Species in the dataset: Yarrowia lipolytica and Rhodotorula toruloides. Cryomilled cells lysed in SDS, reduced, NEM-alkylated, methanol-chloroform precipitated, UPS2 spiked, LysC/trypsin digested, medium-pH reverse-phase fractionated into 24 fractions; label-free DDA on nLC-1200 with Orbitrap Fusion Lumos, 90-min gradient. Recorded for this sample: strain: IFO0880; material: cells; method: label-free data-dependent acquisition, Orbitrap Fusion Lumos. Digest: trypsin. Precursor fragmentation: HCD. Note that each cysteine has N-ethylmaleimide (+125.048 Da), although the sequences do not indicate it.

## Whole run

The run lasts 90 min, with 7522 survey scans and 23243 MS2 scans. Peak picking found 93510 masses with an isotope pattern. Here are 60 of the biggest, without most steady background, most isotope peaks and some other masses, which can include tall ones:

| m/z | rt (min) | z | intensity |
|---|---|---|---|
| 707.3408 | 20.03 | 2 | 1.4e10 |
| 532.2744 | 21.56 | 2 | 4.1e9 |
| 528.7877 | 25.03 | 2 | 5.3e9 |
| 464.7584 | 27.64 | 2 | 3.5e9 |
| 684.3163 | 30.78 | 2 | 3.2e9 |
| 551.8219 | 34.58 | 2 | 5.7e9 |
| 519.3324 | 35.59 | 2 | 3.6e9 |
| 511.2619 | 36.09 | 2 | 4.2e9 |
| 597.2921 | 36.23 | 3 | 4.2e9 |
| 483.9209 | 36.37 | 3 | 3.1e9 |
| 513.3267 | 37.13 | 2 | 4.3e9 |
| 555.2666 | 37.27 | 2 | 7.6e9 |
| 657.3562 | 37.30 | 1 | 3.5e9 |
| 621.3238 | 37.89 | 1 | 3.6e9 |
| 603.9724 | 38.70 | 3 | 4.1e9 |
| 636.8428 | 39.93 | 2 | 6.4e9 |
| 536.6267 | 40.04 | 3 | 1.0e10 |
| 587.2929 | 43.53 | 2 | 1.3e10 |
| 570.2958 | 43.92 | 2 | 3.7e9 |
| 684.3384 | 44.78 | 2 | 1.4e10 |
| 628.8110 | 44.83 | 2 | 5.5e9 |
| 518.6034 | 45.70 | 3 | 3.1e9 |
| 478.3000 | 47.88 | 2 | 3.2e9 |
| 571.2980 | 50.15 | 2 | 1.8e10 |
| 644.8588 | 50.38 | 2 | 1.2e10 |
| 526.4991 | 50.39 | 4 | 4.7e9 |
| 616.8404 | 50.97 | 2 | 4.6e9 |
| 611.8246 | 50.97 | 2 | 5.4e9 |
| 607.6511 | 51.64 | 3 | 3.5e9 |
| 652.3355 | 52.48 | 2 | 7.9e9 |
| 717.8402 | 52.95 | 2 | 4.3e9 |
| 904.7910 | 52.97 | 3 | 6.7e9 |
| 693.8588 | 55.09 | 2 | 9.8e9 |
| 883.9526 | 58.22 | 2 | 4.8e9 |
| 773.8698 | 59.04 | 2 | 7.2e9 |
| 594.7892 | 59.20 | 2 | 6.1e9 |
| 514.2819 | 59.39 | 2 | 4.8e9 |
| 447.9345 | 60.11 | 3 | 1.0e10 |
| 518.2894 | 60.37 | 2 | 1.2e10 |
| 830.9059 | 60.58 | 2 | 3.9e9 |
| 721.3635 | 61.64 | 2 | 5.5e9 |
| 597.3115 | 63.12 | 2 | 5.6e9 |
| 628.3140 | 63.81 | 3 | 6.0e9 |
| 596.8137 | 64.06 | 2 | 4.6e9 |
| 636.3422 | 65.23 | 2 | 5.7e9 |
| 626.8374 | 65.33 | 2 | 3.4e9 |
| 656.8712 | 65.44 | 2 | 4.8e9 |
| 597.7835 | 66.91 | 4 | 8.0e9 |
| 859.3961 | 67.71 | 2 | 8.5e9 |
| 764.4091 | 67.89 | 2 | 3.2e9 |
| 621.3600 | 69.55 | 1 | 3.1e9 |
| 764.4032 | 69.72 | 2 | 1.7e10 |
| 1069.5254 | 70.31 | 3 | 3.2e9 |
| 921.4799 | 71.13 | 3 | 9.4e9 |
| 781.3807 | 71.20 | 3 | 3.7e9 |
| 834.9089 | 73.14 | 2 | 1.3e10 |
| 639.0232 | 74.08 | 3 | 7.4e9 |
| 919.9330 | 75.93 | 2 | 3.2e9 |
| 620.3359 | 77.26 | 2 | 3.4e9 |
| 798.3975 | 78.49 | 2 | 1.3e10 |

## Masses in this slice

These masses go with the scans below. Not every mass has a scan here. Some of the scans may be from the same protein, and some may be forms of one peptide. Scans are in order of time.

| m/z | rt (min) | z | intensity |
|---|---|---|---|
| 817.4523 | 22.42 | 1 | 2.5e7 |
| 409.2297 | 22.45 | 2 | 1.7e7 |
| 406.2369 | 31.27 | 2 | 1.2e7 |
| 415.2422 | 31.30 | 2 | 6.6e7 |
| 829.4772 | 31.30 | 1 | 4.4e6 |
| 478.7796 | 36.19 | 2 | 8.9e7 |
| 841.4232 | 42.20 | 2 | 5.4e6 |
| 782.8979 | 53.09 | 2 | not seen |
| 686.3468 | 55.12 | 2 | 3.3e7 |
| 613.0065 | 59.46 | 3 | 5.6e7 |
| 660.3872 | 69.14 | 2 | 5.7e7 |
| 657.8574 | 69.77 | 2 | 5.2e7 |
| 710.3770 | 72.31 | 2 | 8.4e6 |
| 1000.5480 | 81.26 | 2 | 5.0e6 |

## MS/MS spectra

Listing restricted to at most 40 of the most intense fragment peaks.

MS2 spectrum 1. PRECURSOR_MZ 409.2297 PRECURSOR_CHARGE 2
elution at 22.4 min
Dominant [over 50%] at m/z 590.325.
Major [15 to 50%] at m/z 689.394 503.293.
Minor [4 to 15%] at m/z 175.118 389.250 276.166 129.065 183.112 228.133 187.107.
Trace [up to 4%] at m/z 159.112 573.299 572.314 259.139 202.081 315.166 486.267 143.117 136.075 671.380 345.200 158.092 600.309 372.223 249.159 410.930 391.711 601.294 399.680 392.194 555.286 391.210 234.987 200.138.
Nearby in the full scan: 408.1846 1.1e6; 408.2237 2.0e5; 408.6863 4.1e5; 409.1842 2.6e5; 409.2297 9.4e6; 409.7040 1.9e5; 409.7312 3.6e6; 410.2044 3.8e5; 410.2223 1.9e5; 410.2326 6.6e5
Peak labels: y1 175.118, y2 276.166, y3 389.250, y4 503.293, y5 590.325, y6 689.394, y6 2+ 345.200, b2 129.065, b3 228.133, b4 315.166, y1-NH3 158.092, y2-NH3 259.139, y3-NH3 372.223, y4-NH3 486.267, y5-H2O 572.314, y5-NH3 573.299, y6-H2O 671.380, a3 200.138, internal VS-CO 159.112, internal VS 187.107, internal SN 202.081
Interpretation: GAVSNLTR (firm)
From: BY PROTMAP: gi|647402115|emb|CDR48423.1| RHTO0S17e03268g1_1 [Rhodosporidium toruloides] (FGENESH: predicted gene_13.17, A0A0K3CT05)

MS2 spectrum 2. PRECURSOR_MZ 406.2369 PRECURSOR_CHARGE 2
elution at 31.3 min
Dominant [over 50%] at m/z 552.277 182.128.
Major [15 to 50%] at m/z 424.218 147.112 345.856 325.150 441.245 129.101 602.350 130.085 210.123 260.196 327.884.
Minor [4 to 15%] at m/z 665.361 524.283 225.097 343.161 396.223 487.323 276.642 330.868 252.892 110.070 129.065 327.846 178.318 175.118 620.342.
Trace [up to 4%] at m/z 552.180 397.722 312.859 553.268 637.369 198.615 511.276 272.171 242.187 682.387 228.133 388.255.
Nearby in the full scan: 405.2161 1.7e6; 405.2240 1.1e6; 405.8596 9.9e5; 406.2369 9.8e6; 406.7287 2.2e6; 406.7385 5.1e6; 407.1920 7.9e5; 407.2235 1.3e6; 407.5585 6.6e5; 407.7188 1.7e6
Peak labels: y1 147.112, y2 260.196, y3 388.255, y4 487.323, b2 228.133, b3 325.150, b4 424.218, b5 552.277, b6 665.361, y1-H2O 129.101, y1-NH3 130.085, y2-H2O 242.187, b2-H2O 210.123, a4 396.223, a5 524.283, a6 637.369, prec-NH3 2+ 397.722
Interpretation: QVD[Dehydrated]VQIK (tentative)
From: Nuclear movement protein nudC (FGENESH: predicted gene_2.716, A0A0K3CER4), if the peptide is right

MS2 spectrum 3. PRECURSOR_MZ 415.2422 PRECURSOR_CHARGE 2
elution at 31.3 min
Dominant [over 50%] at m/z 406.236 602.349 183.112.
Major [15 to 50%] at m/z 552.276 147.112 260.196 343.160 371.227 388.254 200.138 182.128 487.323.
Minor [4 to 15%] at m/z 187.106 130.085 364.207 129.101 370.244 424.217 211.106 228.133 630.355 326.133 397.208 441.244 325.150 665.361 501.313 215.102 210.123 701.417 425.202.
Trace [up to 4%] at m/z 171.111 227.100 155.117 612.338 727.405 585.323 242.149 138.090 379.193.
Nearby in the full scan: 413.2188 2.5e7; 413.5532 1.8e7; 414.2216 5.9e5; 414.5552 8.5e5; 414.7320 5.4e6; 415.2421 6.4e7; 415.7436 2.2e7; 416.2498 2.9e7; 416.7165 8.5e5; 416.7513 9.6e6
Peak labels: y1 147.112, y2 260.196, y3 388.254, y4 487.323, y5 602.349, y6 701.417, b2 228.133, b3 343.160, y1-H2O 129.101, y1-NH3 130.085, y3-H2O 370.244, y3-NH3 371.227, y5-NH3 585.323, b2-H2O 210.123, b2-NH3 211.106, b3-H2O 325.150, b3-NH3 326.133, b4-H2O 424.217, b4-NH3 425.202, b5-H2O 552.276, b6-H2O 665.361, a2 200.138, prec-H2O 2+ 406.236, internal VD-CO 187.106, internal VD 215.102, internal QI 242.149
Interpretation: QVDVQIK (firm)
From: Nuclear movement protein nudC (FGENESH: predicted gene_2.716, A0A0K3CER4)

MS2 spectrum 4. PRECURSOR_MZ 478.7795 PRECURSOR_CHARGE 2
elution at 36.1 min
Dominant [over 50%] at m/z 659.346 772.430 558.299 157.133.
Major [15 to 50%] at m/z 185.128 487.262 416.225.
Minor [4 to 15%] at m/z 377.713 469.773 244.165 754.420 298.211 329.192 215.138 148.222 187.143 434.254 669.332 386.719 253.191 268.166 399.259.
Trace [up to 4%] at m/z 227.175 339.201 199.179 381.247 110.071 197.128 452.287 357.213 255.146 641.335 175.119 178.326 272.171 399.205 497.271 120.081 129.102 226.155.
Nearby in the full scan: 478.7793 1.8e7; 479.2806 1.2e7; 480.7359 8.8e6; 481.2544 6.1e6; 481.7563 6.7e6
Peak labels: y1 175.119, y2 272.171, y3 329.192, y4 416.225, y5 487.262, y6 558.299, y7 659.346, y8 772.430, y8 2+ 386.719, b2 185.128, b3 298.211, b4 399.259, y2-NH3 255.146, y7-H2O 641.335, y8-H2O 754.420, y8-H2O 2+ 377.713, y9-H2O 2+ 434.254, b4-H2O 381.247, b5-H2O 452.287, a2 157.133, prec-H2O 2+ 469.773, internal LT-CO 187.143, internal LT-H2O 197.128, internal LL-CO 199.179, internal LT 215.138, internal LL 227.175, internal LTAA 357.213
Interpretation: ALLTAASGPR (firm)
From: Proteophosphoglycan ppg4 (FGENESH: predicted gene_11.99, A0A0K3CM17)

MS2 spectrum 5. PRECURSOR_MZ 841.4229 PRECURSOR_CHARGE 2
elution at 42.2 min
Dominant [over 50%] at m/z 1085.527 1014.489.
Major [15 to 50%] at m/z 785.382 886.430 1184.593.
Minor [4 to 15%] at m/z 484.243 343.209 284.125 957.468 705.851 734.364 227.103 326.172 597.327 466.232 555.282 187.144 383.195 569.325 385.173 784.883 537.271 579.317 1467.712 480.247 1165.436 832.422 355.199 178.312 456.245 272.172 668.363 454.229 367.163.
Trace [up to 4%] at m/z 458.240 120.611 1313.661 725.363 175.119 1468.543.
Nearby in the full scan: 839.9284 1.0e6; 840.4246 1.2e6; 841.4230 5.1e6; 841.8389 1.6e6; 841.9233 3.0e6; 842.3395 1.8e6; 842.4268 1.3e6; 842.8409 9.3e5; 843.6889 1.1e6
Peak labels: y1 175.119, y2 272.172, y3 343.209, y4 458.240, y7 785.382, y8 886.430, y9 957.468, y10 1014.489, y11 1085.527, y12 1184.593, y14 2+ 705.851, y15 1467.712, y15 2+ 734.364, y16 2+ 784.883, b6 597.327, b7 668.363, b5-H2O 480.247, b6-H2O 579.317, a2 187.144, prec-H2O 2+ 832.422, internal PQ[Deamidated] 227.103, internal GPQ[Deamidated] 284.125, internal PQ[Deamidated]V 326.172, internal GPQ[Deamidated]V 383.195, internal TGPQ[Deamidated] 385.173, internal PQ[Deamidated]VAG 454.229
Interpretation: ITGPQ[Deamidated]VAGATPTEDAPR (good)
From: Homoaconitase, mitochondrial (RHTO0S_02e06700g, A0A061AI12)

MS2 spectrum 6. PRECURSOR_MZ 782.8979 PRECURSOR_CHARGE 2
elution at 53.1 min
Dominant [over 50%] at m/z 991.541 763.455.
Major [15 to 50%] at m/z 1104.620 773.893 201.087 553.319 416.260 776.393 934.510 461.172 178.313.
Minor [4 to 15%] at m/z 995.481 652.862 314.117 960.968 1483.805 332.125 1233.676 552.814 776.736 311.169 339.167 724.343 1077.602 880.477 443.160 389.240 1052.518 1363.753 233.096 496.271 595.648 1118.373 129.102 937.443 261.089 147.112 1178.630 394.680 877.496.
Peak labels: y4 416.260, y5 553.319, y7 763.455, y8 877.496, y9 934.510, y10 991.541, y10 2+ 496.271, y11 1104.620, y11 2+ 552.814, y12 1233.676, y13 2+ 652.862, b2 261.089, b3 332.125, b4 461.172, b3-H2O 314.117, b4-H2O 443.160, a2 233.096, prec-H2O 2+ 773.893, internal AE 201.087
Interpretation: EMAELGGNPLHAGLR (firm)
From: Proteophosphoglycan ppg4 (FGENESH: predicted gene_11.99, A0A0K3CM17)

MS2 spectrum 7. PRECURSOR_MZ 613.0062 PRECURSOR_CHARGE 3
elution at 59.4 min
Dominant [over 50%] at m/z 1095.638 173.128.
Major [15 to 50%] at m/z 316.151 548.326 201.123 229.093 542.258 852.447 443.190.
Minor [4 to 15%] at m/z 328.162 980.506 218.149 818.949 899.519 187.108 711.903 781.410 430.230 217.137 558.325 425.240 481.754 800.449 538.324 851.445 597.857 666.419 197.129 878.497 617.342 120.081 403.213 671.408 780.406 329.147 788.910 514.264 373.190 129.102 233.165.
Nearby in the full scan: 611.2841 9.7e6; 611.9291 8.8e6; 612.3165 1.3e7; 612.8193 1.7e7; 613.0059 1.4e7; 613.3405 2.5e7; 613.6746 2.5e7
Peak labels: y2 218.149, y4 430.230, y5 558.325, y6 671.408, y7 800.449, y8 899.519, y10 1095.638, y10 2+ 548.326, y11 2+ 597.857, y13 2+ 711.903, y15 2+ 818.949, b2 201.123, b3 316.151, y1-H2O 129.102, a2 173.128, internal VP 197.129, internal NN 229.093, internal VNN 328.162, internal DVN 329.147, internal PVVE 425.240, internal DVNN 443.190, internal PVVEI 538.324, internal PVVEIK 666.419
Interpretation: SIDVNNVPVVEIKPDAK (firm)
From: BY PROTMAP: gi|472584903|gb|EMS22478.1| tRNA binding protein [Rhodosporidium toruloides NP11] gi|647400962|emb|CDR46849.1| RHTO0S13e02520g1_1 [Rhodosporidium toruloides] (FGENESH: predicted gene_16.162, A0A0K3CS06)

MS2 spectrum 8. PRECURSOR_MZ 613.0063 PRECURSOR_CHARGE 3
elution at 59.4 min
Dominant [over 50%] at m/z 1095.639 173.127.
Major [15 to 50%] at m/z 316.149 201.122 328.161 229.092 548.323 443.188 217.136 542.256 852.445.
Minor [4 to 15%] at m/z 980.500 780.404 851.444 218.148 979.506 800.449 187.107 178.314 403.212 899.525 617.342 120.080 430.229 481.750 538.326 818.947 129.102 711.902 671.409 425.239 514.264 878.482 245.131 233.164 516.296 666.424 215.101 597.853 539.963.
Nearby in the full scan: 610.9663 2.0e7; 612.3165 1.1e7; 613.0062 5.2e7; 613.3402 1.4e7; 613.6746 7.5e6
The same precursor as scan 7 and at about the same time. Recurring here: that scan's y6, y7, y8, y10, y10 2+, y11 2+, y13 2+ and y15 2+.
Peak labels: y2 218.148, y4 430.229, y6 671.409, y7 800.449, y8 899.525, y10 1095.639, y10 2+ 548.323, y11 2+ 597.853, y13 2+ 711.902, y15 2+ 818.947, b2 201.122, b3 316.149, y1-H2O 129.102, a2 173.127, internal DV-CO 187.107, internal DV 215.101, internal NN 229.092, internal VNN 328.161, internal PVVE 425.239, internal DVNN 443.188, internal PVVEI 538.326
Interpretation: SIDVNNVPVVEIKPDAK (firm)
From: BY PROTMAP: gi|472584903|gb|EMS22478.1| tRNA binding protein [Rhodosporidium toruloides NP11] gi|647400962|emb|CDR46849.1| RHTO0S13e02520g1_1 [Rhodosporidium toruloides] (FGENESH: predicted gene_16.162, A0A0K3CS06)

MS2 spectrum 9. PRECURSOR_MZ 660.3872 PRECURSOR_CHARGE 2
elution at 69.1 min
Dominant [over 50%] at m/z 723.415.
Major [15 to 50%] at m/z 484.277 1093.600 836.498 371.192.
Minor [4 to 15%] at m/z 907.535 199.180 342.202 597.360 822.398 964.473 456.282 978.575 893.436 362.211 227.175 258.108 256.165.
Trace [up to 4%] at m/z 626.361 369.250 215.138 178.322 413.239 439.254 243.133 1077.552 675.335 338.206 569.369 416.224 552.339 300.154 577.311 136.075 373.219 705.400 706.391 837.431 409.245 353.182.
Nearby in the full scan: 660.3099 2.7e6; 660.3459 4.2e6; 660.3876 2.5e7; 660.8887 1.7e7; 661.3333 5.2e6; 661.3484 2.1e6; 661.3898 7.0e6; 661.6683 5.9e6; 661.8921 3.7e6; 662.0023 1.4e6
Peak labels: y4 416.224, y6 626.361, y7 723.415, y7 2+ 362.211, y8 836.498, y9 907.535, y10 978.575, y11 1093.600, b2 227.175, b3 342.202, b4 413.239, b5 484.277, b6 597.360, y7-H2O 705.400, y7-NH3 706.391, a2 199.180, a5 456.282, a6 569.369, internal AAL 256.165, internal DAA 258.108, internal LDA 300.154, internal LDAA 371.192
Interpretation: ILDAALPPLGPSR (firm)
From: Protein kinase C-terminal domain-containing protein (AAT19DRAFT_10980, A0A2S9ZYL5)
Probably co-isolated: ELLAAFAAAEADK/2 at m/z 660.35, with b2 243.133, y7 675.335, y8 822.398, y9 893.436, y10 964.473, y11 1077.552

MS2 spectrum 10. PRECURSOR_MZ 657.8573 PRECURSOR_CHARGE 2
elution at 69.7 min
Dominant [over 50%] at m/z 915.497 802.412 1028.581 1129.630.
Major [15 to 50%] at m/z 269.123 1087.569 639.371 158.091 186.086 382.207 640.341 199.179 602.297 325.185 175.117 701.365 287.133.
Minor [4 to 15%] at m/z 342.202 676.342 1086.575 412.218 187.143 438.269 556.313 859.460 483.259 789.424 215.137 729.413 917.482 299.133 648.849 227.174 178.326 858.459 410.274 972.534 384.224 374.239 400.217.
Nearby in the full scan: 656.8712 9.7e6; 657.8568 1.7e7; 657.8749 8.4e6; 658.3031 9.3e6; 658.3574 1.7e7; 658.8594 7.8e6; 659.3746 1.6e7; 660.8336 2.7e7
Peak labels: y3 374.239, y4 602.297, y5 701.365, y6 802.412, y7 915.497, y8 1028.581, y9 1129.630, b2 186.086, b3 287.133, b4 400.217, y9-H2O 2+ 556.313, b3-H2O 269.123, b4-H2O 382.207, a2 158.091, prec-H2O 2+ 648.849, internal TL-CO 187.143, internal LI-CO 199.179, internal TL 215.137, internal LI 227.174
Interpretation: NATLITVCNLK (firm)
From: BY PROTMAP: gi|472584903|gb|EMS22478.1| tRNA binding protein [Rhodosporidium toruloides NP11] gi|647400962|emb|CDR46849.1| RHTO0S13e02520g1_1 [Rhodosporidium toruloides] (FGENESH: predicted gene_16.162, A0A0K3CS06)

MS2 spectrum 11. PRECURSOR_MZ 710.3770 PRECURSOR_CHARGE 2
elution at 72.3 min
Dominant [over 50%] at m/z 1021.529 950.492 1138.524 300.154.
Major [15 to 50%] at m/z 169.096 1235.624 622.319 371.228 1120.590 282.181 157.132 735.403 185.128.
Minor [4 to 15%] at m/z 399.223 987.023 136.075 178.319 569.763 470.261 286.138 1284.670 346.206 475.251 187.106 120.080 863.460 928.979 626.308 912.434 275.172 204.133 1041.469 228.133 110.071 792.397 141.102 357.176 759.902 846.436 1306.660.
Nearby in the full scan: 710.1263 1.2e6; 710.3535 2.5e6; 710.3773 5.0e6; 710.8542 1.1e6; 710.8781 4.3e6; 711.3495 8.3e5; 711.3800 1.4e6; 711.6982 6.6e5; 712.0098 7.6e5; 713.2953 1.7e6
Peak labels: y2 204.133, y3 275.172, y4 346.206, y5 475.251, y6 622.319, y7 735.403, y8 863.460, y9 950.492, y10 1021.529, y11 1120.590, y12 1235.624, y13 1306.660, b2 185.128, b3 300.154, b4 399.223, b5 470.261, y2-NH3 187.106, y8-NH3 846.436, a2 157.132, a4 371.228, internal ADV 286.138, internal ADVA 357.176, immonium F 120.080
Interpretation: LADVASQLFEAAGK (firm)
From: BY PROTMAP: gi|472584903|gb|EMS22478.1| tRNA binding protein [Rhodosporidium toruloides NP11] gi|647400962|emb|CDR46849.1| RHTO0S13e02520g1_1 [Rhodosporidium toruloides] (FGENESH: predicted gene_16.162, A0A0K3CS06)

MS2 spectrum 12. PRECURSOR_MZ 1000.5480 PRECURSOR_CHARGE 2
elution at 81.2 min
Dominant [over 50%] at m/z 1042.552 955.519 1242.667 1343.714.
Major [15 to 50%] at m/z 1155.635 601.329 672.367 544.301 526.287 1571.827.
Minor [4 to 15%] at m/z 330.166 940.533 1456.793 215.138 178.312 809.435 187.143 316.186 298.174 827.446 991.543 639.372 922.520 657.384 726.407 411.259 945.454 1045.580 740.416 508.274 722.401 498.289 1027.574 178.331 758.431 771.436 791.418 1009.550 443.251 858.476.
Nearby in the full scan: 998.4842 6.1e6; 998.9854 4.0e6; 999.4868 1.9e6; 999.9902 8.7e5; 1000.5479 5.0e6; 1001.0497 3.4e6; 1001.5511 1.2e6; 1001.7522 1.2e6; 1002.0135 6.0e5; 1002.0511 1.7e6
Peak labels: y6 601.329, y7 672.367, y8 771.436, y9 858.476, y10 955.519, y11 1042.552, y12 1155.635, y13 1242.667, y14 1343.714, y16 1571.827, b2 215.138, b3 316.186, b5 544.301, b6 657.384, b7 758.431, b10 1045.580, b15 1456.793, b3-H2O 298.174, b4-H2O 411.259, b5-H2O 526.287, b6-H2O 639.372, b7-H2O 740.416, b8-H2O 827.446, b9-H2O 940.533, b10-H2O 1027.574, a2 187.143, prec-H2O 2+ 991.543, internal TLD 330.166, internal LTLD 443.251
Interpretation: TLTLDLTSLSPSVAGPNSVK (firm)
From: Homoaconitase, mitochondrial (RHTO0S_02e06700g, A0A061AI12)

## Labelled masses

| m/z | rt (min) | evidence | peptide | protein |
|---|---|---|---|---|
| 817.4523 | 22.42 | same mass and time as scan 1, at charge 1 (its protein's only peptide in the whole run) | GAVSNLTR | BY PROTMAP: gi|647402115|emb|CDR48423.1| RHTO0S17e03268g1_1 [Rhodosporidium toruloides] (A0A0K3CT05) (rests on one peptide) |
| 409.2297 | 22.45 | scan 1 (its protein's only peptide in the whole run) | GAVSNLTR | BY PROTMAP: gi|647402115|emb|CDR48423.1| RHTO0S17e03268g1_1 [Rhodosporidium toruloides] (A0A0K3CT05) (rests on one peptide) |
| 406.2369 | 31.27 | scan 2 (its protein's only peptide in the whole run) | QVD[Dehydrated]VQIK (uncertain) | Nuclear movement protein nudC (A0A0K3CER4), if the peptide is right (rests on one peptide) |
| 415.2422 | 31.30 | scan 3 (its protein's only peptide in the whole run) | QVDVQIK | Nuclear movement protein nudC (A0A0K3CER4) (rests on one peptide) |
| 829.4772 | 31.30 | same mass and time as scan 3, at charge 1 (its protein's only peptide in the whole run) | QVDVQIK | Nuclear movement protein nudC (A0A0K3CER4) (rests on one peptide) |
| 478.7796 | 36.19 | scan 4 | ALLTAASGPR | Proteophosphoglycan ppg4 (A0A0K3CM17) |
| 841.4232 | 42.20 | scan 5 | ITGPQ[Deamidated]VAGATPTEDAPR | Homoaconitase, mitochondrial (A0A061AI12) |
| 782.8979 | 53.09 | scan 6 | EMAELGGNPLHAGLR | Proteophosphoglycan ppg4 (A0A0K3CM17) |
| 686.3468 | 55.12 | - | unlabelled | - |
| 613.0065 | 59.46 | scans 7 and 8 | SIDVNNVPVVEIKPDAK | BY PROTMAP: gi|472584903|gb|EMS22478.1| tRNA binding protein [Rhodosporidium toruloides NP11] gi|647400962|emb|CDR46849.1| RHTO0S13e02520g1_1 [Rhodosporidium toruloides] (A0A0K3CS06) |
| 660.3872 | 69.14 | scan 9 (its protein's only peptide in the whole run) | ILDAALPPLGPSR | Protein kinase C-terminal domain-containing protein (A0A2S9ZYL5) (rests on one peptide) |
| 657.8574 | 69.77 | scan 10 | NATLITVCNLK | BY PROTMAP: gi|472584903|gb|EMS22478.1| tRNA binding protein [Rhodosporidium toruloides NP11] gi|647400962|emb|CDR46849.1| RHTO0S13e02520g1_1 [Rhodosporidium toruloides] (A0A0K3CS06) |
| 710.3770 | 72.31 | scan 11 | LADVASQLFEAAGK | BY PROTMAP: gi|472584903|gb|EMS22478.1| tRNA binding protein [Rhodosporidium toruloides NP11] gi|647400962|emb|CDR46849.1| RHTO0S13e02520g1_1 [Rhodosporidium toruloides] (A0A0K3CS06) |
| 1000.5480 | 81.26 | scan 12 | TLTLDLTSLSPSVAGPNSVK | Homoaconitase, mitochondrial (A0A061AI12) |

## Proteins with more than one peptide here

- Scans 4 and 6: 2 peptides of Proteophosphoglycan ppg4 (FGENESH: predicted gene_11.99, A0A0K3CM17). These scans cover residues 351-360 and 415-429 of its 960 residues.
- Scans 5 and 12: 2 peptides of Homoaconitase, mitochondrial (RHTO0S_02e06700g, A0A061AI12). These scans cover residues 318-337 and 473-489 of its 727 residues.
- Scans 7, 8, 10 and 11: 3 peptides of BY PROTMAP: gi|472584903|gb|EMS22478.1| tRNA binding protein [Rhodosporidium toruloides NP11] gi|647400962|emb|CDR46849.1| RHTO0S13e02520g1_1 [Rhodosporidium toruloides] (FGENESH: predicted gene_16.162, A0A0K3CS06). These scans cover residues 51-64, 173-189 and 314-324 of its 432 residues.